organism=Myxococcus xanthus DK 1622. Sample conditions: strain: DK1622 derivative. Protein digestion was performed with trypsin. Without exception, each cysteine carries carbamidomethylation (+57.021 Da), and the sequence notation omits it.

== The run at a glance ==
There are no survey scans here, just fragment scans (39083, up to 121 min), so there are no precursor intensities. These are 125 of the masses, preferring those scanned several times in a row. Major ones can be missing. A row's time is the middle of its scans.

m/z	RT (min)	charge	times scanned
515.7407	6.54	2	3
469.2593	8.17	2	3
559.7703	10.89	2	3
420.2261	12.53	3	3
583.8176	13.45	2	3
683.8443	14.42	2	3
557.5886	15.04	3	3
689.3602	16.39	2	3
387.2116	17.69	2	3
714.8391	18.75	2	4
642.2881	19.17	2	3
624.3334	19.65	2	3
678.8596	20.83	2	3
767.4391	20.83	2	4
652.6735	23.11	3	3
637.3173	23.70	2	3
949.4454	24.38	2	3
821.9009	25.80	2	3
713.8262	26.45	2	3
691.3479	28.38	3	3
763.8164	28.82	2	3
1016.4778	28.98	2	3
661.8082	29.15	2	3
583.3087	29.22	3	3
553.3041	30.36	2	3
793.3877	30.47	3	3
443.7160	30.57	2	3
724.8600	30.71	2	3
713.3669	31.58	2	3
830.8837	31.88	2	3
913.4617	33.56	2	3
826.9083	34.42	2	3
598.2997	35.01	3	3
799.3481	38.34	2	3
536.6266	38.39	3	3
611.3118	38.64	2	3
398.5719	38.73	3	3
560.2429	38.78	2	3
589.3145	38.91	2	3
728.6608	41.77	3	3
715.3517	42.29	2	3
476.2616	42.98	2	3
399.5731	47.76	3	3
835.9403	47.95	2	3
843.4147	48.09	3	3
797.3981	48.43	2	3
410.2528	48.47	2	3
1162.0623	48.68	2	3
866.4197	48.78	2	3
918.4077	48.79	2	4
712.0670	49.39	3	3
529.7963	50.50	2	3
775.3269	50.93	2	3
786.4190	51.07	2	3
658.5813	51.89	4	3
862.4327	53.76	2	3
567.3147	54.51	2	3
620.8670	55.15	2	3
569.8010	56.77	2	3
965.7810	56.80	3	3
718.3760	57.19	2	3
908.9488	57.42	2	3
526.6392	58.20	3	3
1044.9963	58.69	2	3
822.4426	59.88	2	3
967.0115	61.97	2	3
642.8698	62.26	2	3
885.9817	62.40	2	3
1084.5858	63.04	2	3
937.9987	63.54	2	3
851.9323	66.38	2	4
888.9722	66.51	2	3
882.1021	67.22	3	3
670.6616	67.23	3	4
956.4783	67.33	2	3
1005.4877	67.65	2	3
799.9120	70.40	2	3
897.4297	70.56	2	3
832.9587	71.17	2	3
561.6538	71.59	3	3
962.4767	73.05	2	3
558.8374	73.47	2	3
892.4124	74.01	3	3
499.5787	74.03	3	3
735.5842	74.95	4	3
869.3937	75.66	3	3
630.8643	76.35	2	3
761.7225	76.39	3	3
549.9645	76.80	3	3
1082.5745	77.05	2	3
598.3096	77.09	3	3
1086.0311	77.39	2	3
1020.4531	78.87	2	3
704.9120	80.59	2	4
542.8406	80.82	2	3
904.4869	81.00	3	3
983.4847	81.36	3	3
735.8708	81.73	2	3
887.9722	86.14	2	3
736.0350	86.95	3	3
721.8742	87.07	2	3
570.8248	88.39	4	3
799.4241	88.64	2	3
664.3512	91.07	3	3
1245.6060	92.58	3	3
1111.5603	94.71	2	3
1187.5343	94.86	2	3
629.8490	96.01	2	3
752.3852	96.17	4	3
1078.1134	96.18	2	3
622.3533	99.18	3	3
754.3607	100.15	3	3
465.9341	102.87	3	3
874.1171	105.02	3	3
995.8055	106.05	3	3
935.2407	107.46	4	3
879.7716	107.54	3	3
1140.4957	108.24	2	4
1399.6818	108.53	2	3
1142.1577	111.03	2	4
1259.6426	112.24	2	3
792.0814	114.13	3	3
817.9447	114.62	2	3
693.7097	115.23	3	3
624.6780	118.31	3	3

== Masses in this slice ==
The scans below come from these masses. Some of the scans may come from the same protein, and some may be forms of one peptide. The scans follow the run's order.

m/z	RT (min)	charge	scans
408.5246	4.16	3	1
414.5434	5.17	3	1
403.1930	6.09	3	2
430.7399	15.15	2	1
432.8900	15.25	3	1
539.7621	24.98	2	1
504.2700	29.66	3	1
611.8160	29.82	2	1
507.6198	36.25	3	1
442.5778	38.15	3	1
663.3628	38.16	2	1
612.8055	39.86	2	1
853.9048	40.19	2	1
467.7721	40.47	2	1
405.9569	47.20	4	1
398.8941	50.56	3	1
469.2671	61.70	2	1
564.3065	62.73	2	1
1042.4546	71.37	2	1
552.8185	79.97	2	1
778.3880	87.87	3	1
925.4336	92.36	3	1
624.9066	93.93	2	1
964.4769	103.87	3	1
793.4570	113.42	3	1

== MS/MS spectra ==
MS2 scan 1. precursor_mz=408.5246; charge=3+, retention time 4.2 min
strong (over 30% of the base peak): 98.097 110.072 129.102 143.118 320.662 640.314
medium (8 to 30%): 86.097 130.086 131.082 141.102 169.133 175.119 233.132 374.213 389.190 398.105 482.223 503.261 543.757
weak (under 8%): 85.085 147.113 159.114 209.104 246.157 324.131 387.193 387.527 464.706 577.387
Explained peaks: 175.12 -> y1 | 246.16 -> y2 | 374.21 -> y3 | 503.26 -> y4 | 640.31 -> y5 | 320.66 -> y5++ | 389.19 -> y6++ | 482.22 -> y8++ | 233.13 -> a2 | 387.19 -> prec-CH4SO+++ | 209.10 -> internal AH | 324.13 -> internal DAH | 86.10 -> Imm-L/I | 110.07 -> Imm-H | 387.53 -> prec-CH4SO+++ 13C
What it could be:
  M[+15.9949]IDAHHEQAR | 0.99
Protein: Saccharopine dehydrogenase NADP binding domain-containing protein (MXAN_4435, Q1D417)

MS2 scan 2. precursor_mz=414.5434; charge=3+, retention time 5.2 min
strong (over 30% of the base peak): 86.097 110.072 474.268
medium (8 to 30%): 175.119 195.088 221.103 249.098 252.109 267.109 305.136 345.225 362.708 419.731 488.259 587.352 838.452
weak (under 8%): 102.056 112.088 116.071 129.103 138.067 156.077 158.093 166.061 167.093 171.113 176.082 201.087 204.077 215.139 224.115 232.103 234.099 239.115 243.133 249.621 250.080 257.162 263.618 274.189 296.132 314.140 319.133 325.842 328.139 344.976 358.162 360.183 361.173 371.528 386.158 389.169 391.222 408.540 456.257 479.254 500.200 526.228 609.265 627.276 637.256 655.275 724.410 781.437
Explained peaks: 175.12 -> y1 | 274.19 -> y2 | 345.23 -> y3 | 474.27 -> y4 | 587.35 -> y5 | 724.41 -> y6 | 362.71 -> y6++ | 781.44 -> y7 | 391.22 -> y7++ | 838.45 -> y8 | 419.73 -> y8++ | 488.26 -> y9++ | 325.84 -> y9+++ | 371.53 -> y10+++ | 267.11 -> b2 | 655.28 -> b6 | 328.14 -> b6++ | 158.09 -> y1-NH3 | 257.16 -> y2-NH3 | 456.26 -> y4-H2O | 479.25 -> y9-H2O++ | 249.10 -> b2-H2O | 386.16 -> b3-H2O | 500.20 -> b5-H2O | 637.26 -> b6-H2O | 319.13 -> b6-H2O++ | 102.06 -> a1 | 239.12 -> a2 | 627.28 -> a6 | 408.54 -> prec-H2O+++ | 167.09 -> internal HG-CO | 171.11 -> internal AV | 195.09 -> internal HG | 201.09 -> internal EA | 215.14 -> internal LE-CO | 243.13 -> internal LE | 252.11 -> internal HGG | 389.17 -> internal HHGG | 86.10 -> Imm-L/I | 110.07 -> Imm-H | 112.09 -> Imm-R-NH3
What it could be:
  EHHGGHLEAVR | 0.99
Protein: Saccharopine dehydrogenase NADP binding domain-containing protein (MXAN_4435, Q1D417)

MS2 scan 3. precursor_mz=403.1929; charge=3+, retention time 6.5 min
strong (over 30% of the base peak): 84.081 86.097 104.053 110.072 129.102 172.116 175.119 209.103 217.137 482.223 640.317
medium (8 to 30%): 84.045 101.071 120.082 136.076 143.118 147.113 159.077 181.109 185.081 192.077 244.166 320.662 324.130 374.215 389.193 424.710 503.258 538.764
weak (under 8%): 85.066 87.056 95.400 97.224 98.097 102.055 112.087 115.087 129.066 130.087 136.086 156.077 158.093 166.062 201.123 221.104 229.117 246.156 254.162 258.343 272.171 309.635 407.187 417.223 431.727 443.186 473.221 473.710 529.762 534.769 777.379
Relative to scan 1, the neutral mass is about 16.00 Da lighter. Recurring here: scan 1's y1, y2, y3, y4, y5, y5++, y6++ and y8++.
Explained peaks: 175.12 -> y1 | 246.16 -> y2 | 374.22 -> y3 | 503.26 -> y4 | 640.32 -> y5 | 320.66 -> y5++ | 777.38 -> y6 | 389.19 -> y6++ | 424.71 -> y7++ | 482.22 -> y8++ | 538.76 -> y9++ | 158.09 -> y1-NH3 | 473.22 -> y8-H2O++ | 473.71 -> y8-NH3++ | 529.76 -> y9-H2O++ | 217.14 -> a2 | 181.11 -> internal AH-CO | 201.12 -> internal ID-CO | 209.10 -> internal AH | 229.12 -> internal ID | 324.13 -> internal DAH | 84.05 -> Imm-E-H2O | 86.10 -> Imm-L/I | 101.07 -> Imm-Q | 102.06 -> Imm-E | 104.05 -> Imm-M | 110.07 -> Imm-H | 112.09 -> Imm-R-NH3
What it could be:
  MIDAHHEQAR | 0.99
Protein: Saccharopine dehydrogenase NADP binding domain-containing protein (MXAN_4435, Q1D417)

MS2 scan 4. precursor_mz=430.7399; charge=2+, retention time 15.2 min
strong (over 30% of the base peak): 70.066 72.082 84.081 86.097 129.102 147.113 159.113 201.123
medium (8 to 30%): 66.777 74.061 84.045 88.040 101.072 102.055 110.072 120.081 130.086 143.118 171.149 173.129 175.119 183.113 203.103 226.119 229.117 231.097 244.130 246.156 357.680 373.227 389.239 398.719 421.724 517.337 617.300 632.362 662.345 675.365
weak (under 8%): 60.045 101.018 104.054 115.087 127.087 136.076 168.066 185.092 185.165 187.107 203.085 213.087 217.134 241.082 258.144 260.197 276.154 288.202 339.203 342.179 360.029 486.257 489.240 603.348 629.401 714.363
Explained peaks: 147.11 -> y1 | 276.15 -> y2 | 389.24 -> y3 | 517.34 -> y4 | 632.36 -> y5 | 373.23 -> y6++ | 229.12 -> b2 | 714.36 -> b6 | 357.68 -> b6++ | 129.10 -> y1-H2O | 130.09 -> y1-NH3 | 258.14 -> y2-H2O | 88.04 -> a1 | 201.12 -> a2 | 486.26 -> internal DKLE | 84.05 -> Imm-E-H2O | 84.08 -> Imm-K-NH3 | 86.10 -> Imm-L/I | 102.06 -> Imm-E
What it could be:
  DLDKLEK | 0.99
Protein: Saccharopine dehydrogenase NADP binding domain-containing protein (MXAN_4435, Q1D417)

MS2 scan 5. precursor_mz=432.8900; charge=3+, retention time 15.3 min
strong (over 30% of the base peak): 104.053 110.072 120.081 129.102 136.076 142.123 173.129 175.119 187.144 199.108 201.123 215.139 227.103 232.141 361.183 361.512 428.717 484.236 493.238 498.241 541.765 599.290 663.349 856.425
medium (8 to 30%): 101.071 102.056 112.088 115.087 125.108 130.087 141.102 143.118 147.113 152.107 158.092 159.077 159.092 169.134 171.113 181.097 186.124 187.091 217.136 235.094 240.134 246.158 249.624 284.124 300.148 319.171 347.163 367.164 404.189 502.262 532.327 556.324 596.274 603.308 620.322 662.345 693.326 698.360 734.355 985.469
Explained peaks: 175.12 -> y1 | 232.14 -> y2 | 361.18 -> y3 | 181.10 -> y3++ | 498.24 -> y4 | 249.62 -> y4++ | 599.29 -> y5 | 300.15 -> y5++ | 856.43 -> y8 | 428.72 -> y8++ | 985.47 -> y9 | 493.24 -> y9++ | 541.77 -> y10++ | 361.51 -> y10+++ | 215.14 -> b2 | 158.09 -> y1-NH3 | 484.24 -> y9-H2O++ | 187.14 -> a2 | 284.12 -> internal PEG | 102.06 -> Imm-E | 110.07 -> Imm-H | 112.09 -> Imm-R-NH3
What it could be:
  LTPEGTVTHEGR | 0.99
Protein: Uncharacterized protein (MXAN_1418, Q1DCE8)

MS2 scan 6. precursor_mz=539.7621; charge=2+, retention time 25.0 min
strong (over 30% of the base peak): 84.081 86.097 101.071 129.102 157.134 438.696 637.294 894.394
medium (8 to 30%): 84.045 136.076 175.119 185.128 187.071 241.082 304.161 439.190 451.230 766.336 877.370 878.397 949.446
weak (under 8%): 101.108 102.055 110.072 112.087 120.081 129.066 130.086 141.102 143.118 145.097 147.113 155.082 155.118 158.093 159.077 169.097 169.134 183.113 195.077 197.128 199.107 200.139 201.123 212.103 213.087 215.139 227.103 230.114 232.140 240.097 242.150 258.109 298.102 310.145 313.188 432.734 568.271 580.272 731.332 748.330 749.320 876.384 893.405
Explained peaks: 175.12 -> y1 | 304.16 -> y2 | 451.23 -> y3 | 580.27 -> y4 | 637.29 -> y5 | 766.34 -> y6 | 894.39 -> y7 | 185.13 -> b2 | 313.19 -> b3 | 158.09 -> y1-NH3 | 310.15 -> y5-H2O++ | 748.33 -> y6-H2O | 876.38 -> y7-H2O | 877.37 -> y7-NH3 | 438.70 -> y7-H2O++ | 439.19 -> y7-NH3++ | 157.13 -> a2 | 159.08 -> internal EG-CO | 187.07 -> internal EG | 230.11 -> internal QE-CO | 240.10 -> internal QE-H2O | 242.15 -> internal IQ | 258.11 -> internal QE | 84.05 -> Imm-E-H2O | 86.10 -> Imm-L/I | 101.07 -> Imm-Q | 102.06 -> Imm-E | 112.09 -> Imm-R-NH3 | 120.08 -> Imm-F
What it could be:
  AIQEGEFER | 0.50
  ALQEGEFER | 0.50
The sequence fits with Ile and with Leu.
Protein: Sigma-54 dependent DNA-binding response regulator (MXAN_3555, Q1D6H5)

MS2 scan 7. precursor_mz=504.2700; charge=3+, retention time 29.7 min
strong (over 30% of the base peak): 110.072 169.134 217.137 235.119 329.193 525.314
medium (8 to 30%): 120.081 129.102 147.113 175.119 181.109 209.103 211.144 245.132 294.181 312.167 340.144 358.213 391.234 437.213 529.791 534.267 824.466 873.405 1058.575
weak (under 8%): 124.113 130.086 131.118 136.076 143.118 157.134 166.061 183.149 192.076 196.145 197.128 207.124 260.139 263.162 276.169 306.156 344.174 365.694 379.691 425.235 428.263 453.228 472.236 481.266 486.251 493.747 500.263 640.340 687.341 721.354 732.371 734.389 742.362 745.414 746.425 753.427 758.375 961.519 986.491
Explained peaks: 175.12 -> y1 | 329.19 -> y3 | 428.26 -> y4 | 525.31 -> y5 | 263.16 -> y5++ | 640.34 -> y6 | 753.43 -> y7 | 824.47 -> y8 | 961.52 -> y9 | 481.27 -> y9++ | 1058.58 -> y10 | 529.79 -> y10++ | 245.13 -> b2 | 453.23 -> b4 | 687.34 -> b6 | 344.17 -> b6++ | 758.38 -> b7 | 379.69 -> b7++ | 986.49 -> b9 | 493.75 -> b9++ | 312.17 -> y3-NH3 | 217.14 -> a2 | 425.24 -> a4 | 169.13 -> internal PV-CO | 181.11 -> internal AH-CO | 197.13 -> internal PV | 207.12 -> internal HP-CO | 209.10 -> internal AH | 235.12 -> internal HP | 294.18 -> internal PVP | 306.16 -> internal AHP | 340.14 -> internal MAH | 437.21 -> internal HALD | 534.27 -> internal PHALD | 110.07 -> Imm-H
What it could be:
  IMAHPHALDPVPGR | 0.50
  LMAHPHALDPVPGR | 0.50
The sequence fits with Ile and with Leu.
Protein: Saccharopine dehydrogenase NADP binding domain-containing protein (MXAN_4435, Q1D417)

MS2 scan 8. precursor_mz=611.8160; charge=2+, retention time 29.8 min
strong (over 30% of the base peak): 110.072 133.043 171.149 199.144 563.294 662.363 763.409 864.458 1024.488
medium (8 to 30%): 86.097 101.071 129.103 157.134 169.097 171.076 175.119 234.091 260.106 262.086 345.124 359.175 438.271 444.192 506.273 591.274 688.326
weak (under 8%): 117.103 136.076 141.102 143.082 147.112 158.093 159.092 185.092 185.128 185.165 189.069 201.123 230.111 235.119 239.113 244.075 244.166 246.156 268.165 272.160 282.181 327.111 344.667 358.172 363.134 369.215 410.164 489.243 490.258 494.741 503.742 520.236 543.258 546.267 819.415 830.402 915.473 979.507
Explained peaks: 175.12 -> y1 | 246.16 -> y2 | 506.27 -> y4 | 563.29 -> y5 | 662.36 -> y6 | 763.41 -> y7 | 864.46 -> y8 | 1024.49 -> y9 | 199.14 -> b2 | 359.18 -> b3 | 158.09 -> y1-NH3 | 489.24 -> y4-NH3 | 546.27 -> y5-NH3 | 503.74 -> y9-H2O++ | 543.26 -> b5-H2O | 171.15 -> a2 | 201.12 -> internal TV | 234.09 -> internal CT-CO | 244.08 -> internal CT-H2O | 260.11 -> internal VC | 262.09 -> internal CT | 345.12 -> internal CTT-H2O | 363.13 -> internal CTT | 133.04 -> Imm-C(cam) | 136.08 -> Imm-Y
What it could be:
  VVCTTVGPYAR | 0.99
Protein: Saccharopine dehydrogenase NADP binding domain-containing protein (MXAN_4435, Q1D417)

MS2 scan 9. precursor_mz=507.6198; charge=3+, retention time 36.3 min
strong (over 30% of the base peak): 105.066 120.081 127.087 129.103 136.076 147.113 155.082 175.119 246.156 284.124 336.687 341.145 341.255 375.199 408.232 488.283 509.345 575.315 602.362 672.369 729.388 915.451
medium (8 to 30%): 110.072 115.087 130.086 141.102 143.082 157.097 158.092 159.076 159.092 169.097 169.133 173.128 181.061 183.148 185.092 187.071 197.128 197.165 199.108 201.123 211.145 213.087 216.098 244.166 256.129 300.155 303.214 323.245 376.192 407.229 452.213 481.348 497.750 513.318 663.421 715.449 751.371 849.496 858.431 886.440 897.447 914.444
Explained peaks: 175.12 -> y1 | 246.16 -> y2 | 375.20 -> y3 | 488.28 -> y4 | 575.32 -> y5 | 672.37 -> y6 | 336.69 -> y6++ | 729.39 -> y7 | 858.43 -> y8 | 915.45 -> y9 | 341.26 -> b3 | 509.35 -> b5 | 663.42 -> b7 | 158.09 -> y1-NH3 | 897.45 -> y9-H2O | 497.75 -> y10-H2O++ | 211.15 -> b2-NH3 | 323.25 -> b3-H2O | 481.35 -> a5 | 284.12 -> internal PGE | 341.15 -> internal PGEG | 452.21 -> internal PAPGE
What it could be:
  KVLPAPGEGPSLEAR | 0.99
Protein: Saccharopine dehydrogenase NADP binding domain-containing protein (MXAN_4435, Q1D417)

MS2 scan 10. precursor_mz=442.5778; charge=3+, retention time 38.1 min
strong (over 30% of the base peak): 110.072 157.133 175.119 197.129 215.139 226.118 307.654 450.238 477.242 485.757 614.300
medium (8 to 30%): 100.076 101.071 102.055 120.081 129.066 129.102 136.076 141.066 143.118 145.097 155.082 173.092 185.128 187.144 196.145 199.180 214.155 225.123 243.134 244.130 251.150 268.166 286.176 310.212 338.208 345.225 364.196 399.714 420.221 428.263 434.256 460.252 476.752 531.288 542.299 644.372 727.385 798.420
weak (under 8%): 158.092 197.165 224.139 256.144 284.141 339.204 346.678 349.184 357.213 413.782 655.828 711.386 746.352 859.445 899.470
Explained peaks: 175.12 -> y1 | 349.18 -> y3 | 420.22 -> y4 | 477.24 -> y5 | 614.30 -> y6 | 307.65 -> y6++ | 727.39 -> y7 | 364.20 -> y7++ | 798.42 -> y8 | 399.71 -> y8++ | 899.47 -> y9 | 450.24 -> y9++ | 485.76 -> y10++ | 542.30 -> y11++ | 243.13 -> b2 | 158.09 -> y1-NH3 | 476.75 -> y10-H2O++ | 225.12 -> b2-H2O | 338.21 -> b3-H2O | 102.06 -> a1 | 215.14 -> a2 | 101.07 -> internal GA-CO | 129.07 -> internal GA | 145.10 -> internal AT-CO | 155.08 -> internal AT-H2O | 157.13 -> internal IA-CO | 173.09 -> internal AT | 185.13 -> internal IA | 226.12 -> internal ATA-H2O | 244.13 -> internal ATA | 251.15 -> internal LH | 268.17 -> internal IAT-H2O | 286.18 -> internal IAT | 357.21 -> internal IATA | 110.07 -> Imm-H
What it could be:
  ELIATALHGASSR | 0.99
Protein: Sigma-54 dependent DNA-binding response regulator (MXAN_3555, Q1D6H5)

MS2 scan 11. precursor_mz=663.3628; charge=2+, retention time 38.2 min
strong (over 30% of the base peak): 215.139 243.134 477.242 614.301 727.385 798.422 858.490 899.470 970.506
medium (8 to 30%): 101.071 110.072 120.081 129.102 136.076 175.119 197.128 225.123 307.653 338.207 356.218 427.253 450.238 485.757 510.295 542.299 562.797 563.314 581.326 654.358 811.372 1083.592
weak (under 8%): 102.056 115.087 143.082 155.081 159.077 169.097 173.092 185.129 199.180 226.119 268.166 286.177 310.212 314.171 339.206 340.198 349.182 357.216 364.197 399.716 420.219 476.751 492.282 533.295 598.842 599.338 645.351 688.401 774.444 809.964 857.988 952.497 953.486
Same neutral mass as scan 10, in a different charge state and at about the same time. Recurring here: that scan's y7, y7++, y8, y8++, y9, y9++, y10++ and y11++.
Explained peaks: 175.12 -> y1 | 349.18 -> y3 | 420.22 -> y4 | 477.24 -> y5 | 614.30 -> y6 | 307.65 -> y6++ | 727.39 -> y7 | 364.20 -> y7++ | 798.42 -> y8 | 399.72 -> y8++ | 899.47 -> y9 | 450.24 -> y9++ | 970.51 -> y10 | 485.76 -> y10++ | 1083.59 -> y11 | 542.30 -> y11++ | 598.84 -> y12++ | 243.13 -> b2 | 356.22 -> b3 | 427.25 -> b4 | 599.34 -> b6 | 952.50 -> y10-H2O | 953.49 -> y10-NH3 | 476.75 -> y10-H2O++ | 533.30 -> y11-H2O++ | 225.12 -> b2-H2O | 338.21 -> b3-H2O | 510.30 -> b5-H2O | 581.33 -> b6-H2O | 102.06 -> a1 | 215.14 -> a2 | 654.36 -> prec-H2O++ | 155.08 -> internal AT-H2O | 159.08 -> internal AS | 173.09 -> internal AT | 185.13 -> internal IA | 268.17 -> internal IAT-H2O | 286.18 -> internal IAT | 357.22 -> internal IATA | 110.07 -> Imm-H
What it could be:
  ELIATALHGASSR | 0.99
Protein: Sigma-54 dependent DNA-binding response regulator (MXAN_3555, Q1D6H5)

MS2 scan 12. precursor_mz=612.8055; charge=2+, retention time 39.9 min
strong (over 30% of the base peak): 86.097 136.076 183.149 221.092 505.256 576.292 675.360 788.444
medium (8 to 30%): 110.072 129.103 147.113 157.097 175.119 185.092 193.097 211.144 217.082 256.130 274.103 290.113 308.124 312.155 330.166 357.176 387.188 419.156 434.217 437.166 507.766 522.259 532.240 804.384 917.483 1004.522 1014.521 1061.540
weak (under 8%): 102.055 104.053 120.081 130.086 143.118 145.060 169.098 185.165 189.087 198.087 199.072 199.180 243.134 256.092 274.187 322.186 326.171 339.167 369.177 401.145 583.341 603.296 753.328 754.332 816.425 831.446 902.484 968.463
Explained peaks: 175.12 -> y1 | 274.19 -> y2 | 434.22 -> y3 | 505.26 -> y4 | 576.29 -> y5 | 675.36 -> y6 | 788.44 -> y7 | 917.48 -> y8 | 1004.52 -> y9 | 1061.54 -> y10 | 221.09 -> b2 | 308.12 -> b3 | 437.17 -> b4 | 290.11 -> b3-H2O | 419.16 -> b4-H2O | 532.24 -> b5-H2O | 193.10 -> a2 | 145.06 -> internal GS | 189.09 -> internal SE-CO | 199.07 -> internal SE-H2O | 217.08 -> internal SE | 243.13 -> internal EL | 256.09 -> internal GSE-H2O | 274.10 -> internal GSE | 312.16 -> internal SEL-H2O | 330.17 -> internal SEL | 387.19 -> internal GSEL | 86.10 -> Imm-L/I | 102.06 -> Imm-E | 136.08 -> Imm-Y
What it could be:
  YGSELVAACVR | 0.99
Protein: Saccharopine dehydrogenase NADP binding domain-containing protein (MXAN_4435, Q1D417)

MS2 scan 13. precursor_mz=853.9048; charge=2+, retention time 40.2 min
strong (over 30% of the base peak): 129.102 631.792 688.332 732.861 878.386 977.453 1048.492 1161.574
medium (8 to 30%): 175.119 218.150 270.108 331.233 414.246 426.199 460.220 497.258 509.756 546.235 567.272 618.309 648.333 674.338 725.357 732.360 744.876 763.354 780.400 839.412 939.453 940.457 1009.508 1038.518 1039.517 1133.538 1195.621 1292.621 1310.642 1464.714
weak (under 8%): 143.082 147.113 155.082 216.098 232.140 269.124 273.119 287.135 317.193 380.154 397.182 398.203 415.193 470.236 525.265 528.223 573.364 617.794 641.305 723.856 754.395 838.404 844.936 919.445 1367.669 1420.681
Explained peaks: 175.12 -> y1 | 317.19 -> y3 | 648.33 -> y6 | 763.35 -> y7 | 878.39 -> y8 | 977.45 -> y9 | 1048.49 -> y10 | 1161.57 -> y11 | 1292.62 -> y12 | 1420.68 -> y13 | 143.08 -> b2 | 287.14 -> b4 | 415.19 -> b5 | 546.24 -> b6 | 269.12 -> b4-H2O | 397.18 -> b5-H2O | 528.22 -> b6-H2O | 641.31 -> b7-H2O | 216.10 -> internal AGS | 273.12 -> internal GSQ | 460.22 -> internal SQML
What it could be:
  AAGSQMLAVDDTTEAAR | 0.99
Protein: Phosphatidate phosphatase APP1 catalytic domain-containing protein (MXAN_0055, Q1DG85)

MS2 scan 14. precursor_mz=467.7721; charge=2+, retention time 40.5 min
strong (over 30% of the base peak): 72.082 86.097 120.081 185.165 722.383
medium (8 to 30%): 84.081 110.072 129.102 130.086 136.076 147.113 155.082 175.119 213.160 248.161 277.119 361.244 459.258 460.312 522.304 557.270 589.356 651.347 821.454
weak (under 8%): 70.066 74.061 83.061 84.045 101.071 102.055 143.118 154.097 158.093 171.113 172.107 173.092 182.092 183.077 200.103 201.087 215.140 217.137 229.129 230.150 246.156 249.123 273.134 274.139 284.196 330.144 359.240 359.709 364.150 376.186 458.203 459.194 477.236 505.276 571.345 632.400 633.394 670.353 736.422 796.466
Explained peaks: 175.12 -> y1 | 246.16 -> y2 | 359.24 -> y3 | 522.30 -> y4 | 651.35 -> y5 | 722.38 -> y6 | 821.45 -> y7 | 213.16 -> b2 | 284.20 -> b3 | 158.09 -> y1-NH3 | 229.13 -> y2-NH3 | 505.28 -> y4-NH3 | 185.17 -> a2 | 459.26 -> prec-NH3++ | 143.12 -> internal VA-CO | 171.11 -> internal VA | 173.09 -> internal AE-CO | 183.08 -> internal AE-H2O | 201.09 -> internal AE | 364.15 -> internal AEY | 477.24 -> internal AEYL | 72.08 -> Imm-V | 84.05 -> Imm-E-H2O | 86.10 -> Imm-L/I | 102.06 -> Imm-E | 136.08 -> Imm-Y
What it could be:
  LVAEYLAR | 0.99
Protein: Saccharopine dehydrogenase NADP binding domain-containing protein (MXAN_4435, Q1D417)
Apparently also in the isolation window: QAFEVLTK, charge 2, m/z 468.26; its peaks: 147.11 -> y1 | 200.10 -> b2 | 248.16 -> y2 | 361.24 -> y3 | 460.31 -> y4 | 589.36 -> y5 | 736.42 -> y6

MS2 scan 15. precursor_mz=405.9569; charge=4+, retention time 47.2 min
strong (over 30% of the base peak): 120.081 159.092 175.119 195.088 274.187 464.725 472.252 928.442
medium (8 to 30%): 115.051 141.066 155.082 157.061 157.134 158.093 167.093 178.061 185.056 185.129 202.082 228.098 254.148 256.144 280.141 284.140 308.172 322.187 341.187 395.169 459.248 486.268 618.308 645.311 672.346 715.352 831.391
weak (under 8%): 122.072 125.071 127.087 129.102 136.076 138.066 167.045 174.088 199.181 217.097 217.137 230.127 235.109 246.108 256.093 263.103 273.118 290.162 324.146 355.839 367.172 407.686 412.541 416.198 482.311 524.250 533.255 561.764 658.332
Explained peaks: 175.12 -> y1 | 322.19 -> y2 | 459.25 -> y3 | 230.13 -> y3++ | 645.31 -> y5 | 831.39 -> y6 | 416.20 -> y6++ | 928.44 -> y7 | 464.73 -> y7++ | 533.26 -> y8++ | 355.84 -> y8+++ | 561.76 -> y9++ | 618.31 -> y10++ | 412.54 -> y10+++ | 202.08 -> b2 | 273.12 -> b3 | 158.09 -> y1-NH3 | 407.69 -> y6-NH3++ | 524.25 -> y8-H2O++ | 185.06 -> b2-NH3 | 256.09 -> b3-NH3 | 174.09 -> a2 | 157.13 -> internal AL-CO | 167.09 -> internal GH-CO | 185.13 -> internal AL | 195.09 -> internal GH | 256.14 -> internal PW-CO | 284.14 -> internal PW | 308.17 -> internal LGH | 120.08 -> Imm-F | 159.09 -> Imm-W
What it could be:
  SNALLGHPWGEHFR | 0.99
Protein: Saccharopine dehydrogenase NADP binding domain-containing protein (MXAN_4435, Q1D417)

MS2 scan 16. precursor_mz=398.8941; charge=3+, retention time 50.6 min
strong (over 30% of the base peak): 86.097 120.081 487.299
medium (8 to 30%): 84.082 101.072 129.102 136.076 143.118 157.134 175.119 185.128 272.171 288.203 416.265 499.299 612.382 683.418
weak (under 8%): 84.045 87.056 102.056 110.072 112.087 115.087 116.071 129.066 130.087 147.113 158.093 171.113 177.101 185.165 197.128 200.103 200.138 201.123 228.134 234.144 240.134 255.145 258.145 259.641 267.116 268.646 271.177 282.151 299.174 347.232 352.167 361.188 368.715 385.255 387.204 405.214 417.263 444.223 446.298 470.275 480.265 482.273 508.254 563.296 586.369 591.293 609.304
Explained peaks: 175.12 -> y1 | 288.20 -> y2 | 416.27 -> y3 | 487.30 -> y4 | 586.37 -> y5 | 258.15 -> b2 | 609.30 -> b5 | 158.09 -> y1-NH3 | 271.18 -> y2-NH3 | 470.28 -> y4-NH3 | 240.13 -> b2-H2O | 444.22 -> b4-H2O | 591.29 -> b5-H2O | 102.06 -> a1 | 143.12 -> internal VA-CO | 171.11 -> internal VA | 200.10 -> internal AQ | 352.17 -> internal GFF | 84.05 -> Imm-E-H2O | 84.08 -> Imm-K-NH3 | 86.10 -> Imm-L/I | 101.07 -> Imm-Q | 112.09 -> Imm-R-NH3 | 120.08 -> Imm-F
What it could be:
  EKGFFVAQLR | 0.95
  EKFGFVAQLR | 0.05
The order of two neighbouring residues is in doubt.
Protein: Saccharopine dehydrogenase NADP binding domain-containing protein (MXAN_4435, Q1D417)
Apparently also in the isolation window: LAGGIPLR, charge 2, m/z 398.76; its peaks: 185.13 -> b2 | 299.17 -> b4 | 385.26 -> y3 | 612.38 -> y6 | 683.42 -> y7

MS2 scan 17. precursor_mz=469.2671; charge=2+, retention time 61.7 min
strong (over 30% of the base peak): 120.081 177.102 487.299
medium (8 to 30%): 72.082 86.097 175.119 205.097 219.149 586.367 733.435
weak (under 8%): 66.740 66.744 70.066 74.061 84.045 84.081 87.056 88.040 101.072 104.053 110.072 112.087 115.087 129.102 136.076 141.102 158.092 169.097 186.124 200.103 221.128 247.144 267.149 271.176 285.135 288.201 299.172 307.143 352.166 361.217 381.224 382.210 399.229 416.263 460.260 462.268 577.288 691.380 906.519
Compared with scan 16, this peptide measures about 257.14 Da lighter. Shared peaks include scan 16's y1, y2, y3, y4 and y5. Moved by the same mass: that scan's b5 to 352.17 (b3 here).
Explained peaks: 175.12 -> y1 | 288.20 -> y2 | 416.26 -> y3 | 487.30 -> y4 | 586.37 -> y5 | 733.44 -> y6 | 205.10 -> b2 | 352.17 -> b3 | 158.09 -> y1-NH3 | 271.18 -> y2-NH3 | 177.10 -> a2 | 460.26 -> prec-H2O++ | 200.10 -> internal AQ | 219.15 -> internal FV-CO | 247.14 -> internal FV | 299.17 -> internal VAQ | 72.08 -> Imm-V | 84.05 -> Imm-Q-NH3 | 86.10 -> Imm-L/I | 101.07 -> Imm-Q | 112.09 -> Imm-R-NH3 | 120.08 -> Imm-F
What it could be:
  GFFVAQLR | 0.99
Protein: Saccharopine dehydrogenase NADP binding domain-containing protein (MXAN_4435, Q1D417)

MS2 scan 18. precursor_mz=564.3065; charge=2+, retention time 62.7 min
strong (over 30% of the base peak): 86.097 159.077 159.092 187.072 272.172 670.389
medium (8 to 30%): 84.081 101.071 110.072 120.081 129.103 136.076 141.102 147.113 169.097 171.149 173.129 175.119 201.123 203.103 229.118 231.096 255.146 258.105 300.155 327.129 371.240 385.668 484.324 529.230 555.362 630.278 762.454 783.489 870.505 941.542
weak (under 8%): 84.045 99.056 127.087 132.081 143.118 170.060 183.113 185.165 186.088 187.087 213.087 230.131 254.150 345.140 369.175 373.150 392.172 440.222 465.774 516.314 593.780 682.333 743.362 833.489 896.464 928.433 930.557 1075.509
Explained peaks: 175.12 -> y1 | 272.17 -> y2 | 371.24 -> y3 | 484.32 -> y4 | 555.36 -> y5 | 670.39 -> y6 | 870.51 -> y8 | 941.54 -> y9 | 187.07 -> b2 | 258.11 -> b3 | 345.14 -> b4 | 255.15 -> y2-NH3 | 327.13 -> b4-H2O | 159.08 -> a2 | 173.13 -> internal SL-CO | 183.11 -> internal SL-H2O | 201.12 -> internal SL | 229.12 -> internal LD | 300.16 -> internal LDA | 86.10 -> Imm-L/I
What it could be:
  DAASLDALVPR | 0.99
Protein: Saccharopine dehydrogenase NADP binding domain-containing protein (MXAN_4435, Q1D417)

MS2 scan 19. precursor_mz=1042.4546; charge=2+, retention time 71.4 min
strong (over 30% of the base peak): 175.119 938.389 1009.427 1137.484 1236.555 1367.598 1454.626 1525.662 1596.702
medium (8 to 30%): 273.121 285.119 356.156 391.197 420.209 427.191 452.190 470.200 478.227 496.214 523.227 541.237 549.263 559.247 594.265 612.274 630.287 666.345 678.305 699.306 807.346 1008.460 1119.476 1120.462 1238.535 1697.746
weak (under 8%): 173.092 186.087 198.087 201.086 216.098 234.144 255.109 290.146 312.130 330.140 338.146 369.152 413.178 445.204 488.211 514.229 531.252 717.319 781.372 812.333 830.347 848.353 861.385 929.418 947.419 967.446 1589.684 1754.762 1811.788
Explained peaks: 175.12 -> y1 | 290.15 -> y2 | 391.20 -> y3 | 478.23 -> y4 | 549.26 -> y5 | 678.31 -> y6 | 807.35 -> y7 | 938.39 -> y8 | 1009.43 -> y9 | 1137.48 -> y10 | 1236.56 -> y11 | 1367.60 -> y12 | 1454.63 -> y13 | 1525.66 -> y14 | 1596.70 -> y15 | 1697.75 -> y16 | 1754.76 -> y17 | 1811.79 -> y18 | 186.09 -> b3 | 273.12 -> b4 | 330.14 -> b5 | 488.21 -> b7 | 559.25 -> b8 | 630.29 -> b9 | 717.32 -> b10 | 848.35 -> b11 | 947.42 -> b12 | 531.25 -> y5-H2O | 1119.48 -> y10-H2O | 1120.46 -> y10-NH3 | 255.11 -> b4-H2O | 312.13 -> b5-H2O | 369.15 -> b6-H2O | 470.20 -> b7-H2O | 541.24 -> b8-H2O | 612.27 -> b9-H2O | 699.31 -> b10-H2O | 830.35 -> b11-H2O | 929.42 -> b12-H2O | 173.09 -> internal TA | 198.09 -> internal GAS-H2O | 216.10 -> internal GAS
What it could be:
  GGASGGTAASMVQAMEEASTDR | 0.99
Protein: Saccharopine dehydrogenase NADP binding domain-containing protein (MXAN_4435, Q1D417)
Apparently also in the isolation window: AETTSKDQFPTSTAAGNYDTAWDFVGESK, charge 3, m/z 1042.14; its peaks: 201.09 -> b2 | 234.14 -> y2 | 420.21 -> y4 | 666.35 -> y6 | 781.37 -> y7 | 967.45 -> y8 | 1008.46 -> b9

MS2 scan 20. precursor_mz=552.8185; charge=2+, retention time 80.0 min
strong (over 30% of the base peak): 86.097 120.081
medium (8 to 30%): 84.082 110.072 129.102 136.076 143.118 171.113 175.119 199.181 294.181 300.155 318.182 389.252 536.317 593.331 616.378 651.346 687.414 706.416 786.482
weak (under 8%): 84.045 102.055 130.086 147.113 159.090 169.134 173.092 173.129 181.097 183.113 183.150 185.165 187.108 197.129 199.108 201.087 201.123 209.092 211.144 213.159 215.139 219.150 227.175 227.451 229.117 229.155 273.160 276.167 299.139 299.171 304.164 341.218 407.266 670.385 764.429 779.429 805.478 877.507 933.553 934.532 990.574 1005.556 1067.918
Explained peaks: 147.11 -> y1 | 294.18 -> y2 | 407.27 -> y3 | 536.32 -> y4 | 593.33 -> y5 | 706.42 -> y6 | 805.48 -> y7 | 934.53 -> y8 | 1005.56 -> y9 | 171.11 -> b2 | 300.16 -> b3 | 129.10 -> y1-H2O | 130.09 -> y1-NH3 | 143.12 -> a2 | 173.09 -> internal AE-CO | 185.17 -> internal VL-CO | 201.09 -> internal AE | 201.12 -> internal EV-CO | 213.16 -> internal VL | 229.12 -> internal EV | 84.05 -> Imm-E-H2O | 84.08 -> Imm-K-NH3 | 86.10 -> Imm-L/I | 102.06 -> Imm-E | 120.08 -> Imm-F
What it could be:
  VAEVLGELFK | 0.99
Protein: ATPase (MXAN_3601, Q1D6D4)
Apparently also in the isolation window: LGFVANLLTR, charge 2, m/z 552.33; its peaks: 175.12 -> y1 | 276.17 -> y2 | 318.18 -> b3 | 389.25 -> y3 | 616.38 -> y5 | 687.41 -> y6 | 786.48 -> y7 | 933.55 -> y8 | 990.57 -> y9

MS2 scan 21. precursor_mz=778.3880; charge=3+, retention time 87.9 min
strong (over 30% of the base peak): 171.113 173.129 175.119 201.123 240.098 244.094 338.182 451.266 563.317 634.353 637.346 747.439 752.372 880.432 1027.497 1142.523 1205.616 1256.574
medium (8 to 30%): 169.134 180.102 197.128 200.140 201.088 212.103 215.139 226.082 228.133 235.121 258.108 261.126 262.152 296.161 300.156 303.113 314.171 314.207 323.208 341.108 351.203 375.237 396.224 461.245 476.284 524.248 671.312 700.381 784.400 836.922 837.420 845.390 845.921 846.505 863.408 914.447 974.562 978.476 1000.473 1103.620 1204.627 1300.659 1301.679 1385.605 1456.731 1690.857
Explained peaks: 175.12 -> y1 | 524.25 -> y4 | 671.31 -> y5 | 784.40 -> y6 | 1000.47 -> y8 | 1456.73 -> y12 | 1690.86 -> y14 | 845.92 -> y14++ | 228.13 -> b2 | 978.48 -> b9 | 1204.63 -> b11 | 836.92 -> y14-H2O++ | 837.42 -> y14-NH3++ | 200.14 -> a2
What it could be:
  INCAAIPHTLLESELFGYER | 0.90
Protein: Sigma-54 dependent DNA-binding response regulator (MXAN_3555, Q1D6H5)
Apparently also in the isolation window: EALASADQGADTVEQVIASTLSR, charge 3, m/z 778.06; its peaks: 201.09 -> b2 | 262.15 -> y2 | 314.17 -> b3 | 375.24 -> y3 | 476.28 -> y4 | 563.32 -> y5 | 634.35 -> y6 | 747.44 -> y7 | 846.51 -> y8 | 974.56 -> y9

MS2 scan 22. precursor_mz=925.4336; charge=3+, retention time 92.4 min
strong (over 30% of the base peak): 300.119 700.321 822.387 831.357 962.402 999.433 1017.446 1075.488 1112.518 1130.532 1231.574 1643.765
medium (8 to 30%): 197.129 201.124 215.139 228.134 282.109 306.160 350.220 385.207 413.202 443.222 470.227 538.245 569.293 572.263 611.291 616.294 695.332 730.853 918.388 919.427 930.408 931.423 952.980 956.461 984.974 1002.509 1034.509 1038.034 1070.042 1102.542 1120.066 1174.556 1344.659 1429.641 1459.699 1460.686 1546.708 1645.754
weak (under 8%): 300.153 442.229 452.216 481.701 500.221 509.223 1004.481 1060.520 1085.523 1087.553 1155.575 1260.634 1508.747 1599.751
Explained peaks: 306.16 -> y2 | 443.22 -> y3 | 572.26 -> y4 | 700.32 -> y5 | 831.36 -> y6 | 962.40 -> y7 | 481.70 -> y7++ | 1075.49 -> y8 | 538.25 -> y8++ | 1174.56 -> y9 | 1231.57 -> y10 | 616.29 -> y10++ | 1344.66 -> y11 | 1459.70 -> y12 | 1546.71 -> y13 | 1643.77 -> y14 | 822.39 -> y14++ | 350.22 -> b3 | 611.29 -> b5 | 930.41 -> b8 | 1017.45 -> b9 | 509.22 -> b9++ | 1130.53 -> b10 | 1429.64 -> b13 | 1599.75 -> b15 | 999.43 -> b9-H2O | 500.22 -> b9-H2O++ | 1112.52 -> b10-H2O | 1102.54 -> a10 | 919.43 -> prec-NH3+++ | 201.12 -> internal SI | 282.11 -> internal PSD-H2O | 300.12 -> internal PSD | 385.21 -> internal SIPS | 413.20 -> internal DSIP | 470.23 -> internal PSDLG | 569.29 -> internal PSDLGV
What it could be:
  IVHTCGFDSIPSDLGVLMMQEHMR isolated at M+1 | 0.99
Protein: Saccharopine dehydrogenase NADP binding domain-containing protein (MXAN_4435, Q1D417)

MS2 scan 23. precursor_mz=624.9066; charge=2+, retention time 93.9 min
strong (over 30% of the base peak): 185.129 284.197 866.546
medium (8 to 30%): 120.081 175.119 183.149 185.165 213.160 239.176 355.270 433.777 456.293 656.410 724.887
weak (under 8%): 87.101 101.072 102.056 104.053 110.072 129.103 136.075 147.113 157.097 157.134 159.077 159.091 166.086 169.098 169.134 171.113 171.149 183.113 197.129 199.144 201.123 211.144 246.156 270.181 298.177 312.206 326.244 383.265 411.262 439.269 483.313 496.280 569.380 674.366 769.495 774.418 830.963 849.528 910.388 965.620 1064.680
Explained peaks: 175.12 -> y1 | 456.29 -> y4 | 569.38 -> y5 | 656.41 -> y6 | 769.50 -> y7 | 866.55 -> y8 | 433.78 -> y8++ | 965.62 -> y9 | 483.31 -> y9++ | 1064.68 -> y10 | 185.13 -> b2 | 284.20 -> b3 | 383.27 -> b4 | 439.27 -> y4-NH3 | 849.53 -> y8-NH3 | 157.13 -> a2 | 355.27 -> a4 | 169.10 -> internal PA | 169.13 -> internal VP-CO | 171.11 -> internal AV | 171.15 -> internal VV-CO | 183.11 -> internal IS-H2O | 183.15 -> internal PI-CO | 197.13 -> internal VP | 199.14 -> internal VV | 201.12 -> internal IS | 211.14 -> internal PI | 270.18 -> internal AVV | 298.18 -> internal PIS | 411.26 -> internal PISL
What it could be:
  LAVVPISLPALR | 0.99
Protein: Sigma-54 dependent DNA-binding response regulator (MXAN_3555, Q1D6H5)

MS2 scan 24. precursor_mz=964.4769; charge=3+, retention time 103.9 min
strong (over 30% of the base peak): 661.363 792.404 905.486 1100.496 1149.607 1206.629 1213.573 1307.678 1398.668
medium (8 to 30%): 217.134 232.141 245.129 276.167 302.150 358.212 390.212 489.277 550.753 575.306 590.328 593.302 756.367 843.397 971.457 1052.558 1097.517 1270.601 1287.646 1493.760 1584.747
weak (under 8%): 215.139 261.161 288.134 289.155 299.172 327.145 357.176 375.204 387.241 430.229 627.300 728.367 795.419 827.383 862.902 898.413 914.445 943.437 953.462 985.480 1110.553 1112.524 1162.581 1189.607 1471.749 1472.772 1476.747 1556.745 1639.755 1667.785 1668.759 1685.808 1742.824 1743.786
Explained peaks: 276.17 -> y2 | 390.21 -> y3 | 489.28 -> y4 | 590.33 -> y5 | 661.36 -> y6 | 792.40 -> y7 | 905.49 -> y8 | 1052.56 -> y9 | 1149.61 -> y10 | 575.31 -> y10++ | 1206.63 -> y11 | 1307.68 -> y12 | 1493.76 -> y13 | 357.18 -> b4 | 593.30 -> b6 | 756.37 -> b7 | 843.40 -> b8 | 971.46 -> b9 | 1100.50 -> b10 | 550.75 -> b10++ | 1213.57 -> b11 | 1270.60 -> b12 | 1398.67 -> b13 | 1584.75 -> b14 | 1685.81 -> b15 | 1742.82 -> b16 | 1189.61 -> y11-NH3 | 1476.75 -> y13-NH3 | 1287.65 -> y23-H2O++ | 627.30 -> b12-NH3++ | 1667.79 -> b15-H2O | 1668.76 -> b15-NH3 | 862.90 -> b16-H2O++ | 728.37 -> a7 | 1556.75 -> a14 | 217.13 -> internal PF-CO | 245.13 -> internal PF | 261.16 -> internal FL | 288.13 -> internal WT | 299.17 -> internal LGQ | 302.15 -> internal GPF | 358.21 -> internal PFL
What it could be:
  DALGVHYSQELGQWTGPFLMATVNTR | 0.99
Protein: Saccharopine dehydrogenase NADP binding domain-containing protein (MXAN_4435, Q1D417)

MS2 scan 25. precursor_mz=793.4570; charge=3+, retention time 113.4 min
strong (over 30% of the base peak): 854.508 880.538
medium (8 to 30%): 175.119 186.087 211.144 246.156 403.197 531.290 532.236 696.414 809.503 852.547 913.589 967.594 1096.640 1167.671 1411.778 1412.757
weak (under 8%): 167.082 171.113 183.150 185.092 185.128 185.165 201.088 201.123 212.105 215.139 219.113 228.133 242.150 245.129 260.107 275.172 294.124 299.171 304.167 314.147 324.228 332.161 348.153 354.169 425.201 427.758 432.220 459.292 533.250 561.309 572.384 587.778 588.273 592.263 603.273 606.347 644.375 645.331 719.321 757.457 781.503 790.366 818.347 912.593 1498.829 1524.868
Explained peaks: 175.12 -> y1 | 246.16 -> y2 | 432.22 -> y4 | 531.29 -> y5 | 644.38 -> y6 | 757.46 -> y7 | 854.51 -> y8 | 427.76 -> y8++ | 967.59 -> y9 | 1096.64 -> y10 | 1167.67 -> y11 | 1498.83 -> y14 | 696.41 -> b7 | 809.50 -> b8 | 880.54 -> b9 | 606.35 -> b12++ | 1411.78 -> b14 | 1524.87 -> b15 | 781.50 -> a8 | 852.55 -> a9 | 167.08 -> internal PS-H2O | 171.11 -> internal GL | 183.15 -> internal LP-CO | 185.09 -> internal PS | 185.13 -> internal LA | 186.09 -> internal QG | 201.09 -> internal AE | 211.14 -> internal LP | 219.11 -> internal FA | 242.15 -> internal GLA | 299.17 -> internal QGL | 324.23 -> internal LPL | 332.16 -> internal PSF | 348.15 -> internal FAE | 403.20 -> internal APSF
What it could be:
  VRQGLAAIAPSFAELPLLVADAR | 0.99
Protein: Saccharopine dehydrogenase NADP binding domain-containing protein (MXAN_4435, Q1D417)

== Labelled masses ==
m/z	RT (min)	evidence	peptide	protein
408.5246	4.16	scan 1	M[+15.9949]IDAHHEQAR	Saccharopine dehydrogenase NADP binding domain-containing protein (Q1D417)
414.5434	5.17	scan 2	EHHGGHLEAVR	Saccharopine dehydrogenase NADP binding domain-containing protein (Q1D417)
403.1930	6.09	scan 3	MIDAHHEQAR	Saccharopine dehydrogenase NADP binding domain-containing protein (Q1D417)
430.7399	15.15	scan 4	DLDKLEK	Saccharopine dehydrogenase NADP binding domain-containing protein (Q1D417)
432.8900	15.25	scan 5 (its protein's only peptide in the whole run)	LTPEGTVTHEGR	Uncharacterized protein (Q1DCE8) (rests on one peptide)
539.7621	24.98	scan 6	AIQEGEFER (I or L uncertain)	Sigma-54 dependent DNA-binding response regulator (Q1D6H5)
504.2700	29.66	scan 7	IMAHPHALDPVPGR (I or L uncertain)	Saccharopine dehydrogenase NADP binding domain-containing protein (Q1D417)
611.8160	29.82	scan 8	VVCTTVGPYAR	Saccharopine dehydrogenase NADP binding domain-containing protein (Q1D417)
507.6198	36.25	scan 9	KVLPAPGEGPSLEAR	Saccharopine dehydrogenase NADP binding domain-containing protein (Q1D417)
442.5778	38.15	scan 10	ELIATALHGASSR	Sigma-54 dependent DNA-binding response regulator (Q1D6H5)
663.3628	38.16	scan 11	ELIATALHGASSR	Sigma-54 dependent DNA-binding response regulator (Q1D6H5)
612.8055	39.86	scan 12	YGSELVAACVR	Saccharopine dehydrogenase NADP binding domain-containing protein (Q1D417)
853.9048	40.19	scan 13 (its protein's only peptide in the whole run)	AAGSQMLAVDDTTEAAR	Phosphatidate phosphatase APP1 catalytic domain-containing protein (Q1DG85) (rests on one peptide)
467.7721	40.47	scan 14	LVAEYLAR	Saccharopine dehydrogenase NADP binding domain-containing protein (Q1D417)
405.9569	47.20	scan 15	SNALLGHPWGEHFR	Saccharopine dehydrogenase NADP binding domain-containing protein (Q1D417)
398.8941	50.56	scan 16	EKGFFVAQLR	Saccharopine dehydrogenase NADP binding domain-containing protein (Q1D417)
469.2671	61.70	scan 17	GFFVAQLR	Saccharopine dehydrogenase NADP binding domain-containing protein (Q1D417)
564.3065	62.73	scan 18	DAASLDALVPR	Saccharopine dehydrogenase NADP binding domain-containing protein (Q1D417)
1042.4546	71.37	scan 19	GGASGGTAASMVQAMEEASTDR	Saccharopine dehydrogenase NADP binding domain-containing protein (Q1D417)
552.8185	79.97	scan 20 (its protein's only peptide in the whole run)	VAEVLGELFK	ATPase (Q1D6D4) (rests on one peptide)
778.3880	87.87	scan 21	INCAAIPHTLLESELFGYER	Sigma-54 dependent DNA-binding response regulator (Q1D6H5)
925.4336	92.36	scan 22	IVHTCGFDSIPSDLGVLMMQEHMR isolated at M+1	Saccharopine dehydrogenase NADP binding domain-containing protein (Q1D417)
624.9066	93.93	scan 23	LAVVPISLPALR	Sigma-54 dependent DNA-binding response regulator (Q1D6H5)
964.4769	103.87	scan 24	DALGVHYSQELGQWTGPFLMATVNTR	Saccharopine dehydrogenase NADP binding domain-containing protein (Q1D417)
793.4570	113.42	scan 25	VRQGLAAIAPSFAELPLLVADAR	Saccharopine dehydrogenase NADP binding domain-containing protein (Q1D417)

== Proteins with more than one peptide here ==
- Scans 1, 2, 3, 4, 7, 8, 9, 12, 14, 15, 16, 17, 18, 19, 22, 24 and 25: 16 peptides of Saccharopine dehydrogenase NADP binding domain-containing protein (MXAN_4435, Q1D417). These scans cover residues 22-29, 44-84, 87-108, 126-135, 141-175, 183-204, 209-222, 229-254, 259-272 and 315-339 of its 419 residues.
- Scans 6, 10, 11, 21 and 23: 4 peptides of Sigma-54 dependent DNA-binding response regulator (MXAN_3555, Q1D6H5). These scans cover residues 172-184, 192-211, 252-260 and 298-309 of its 474 residues.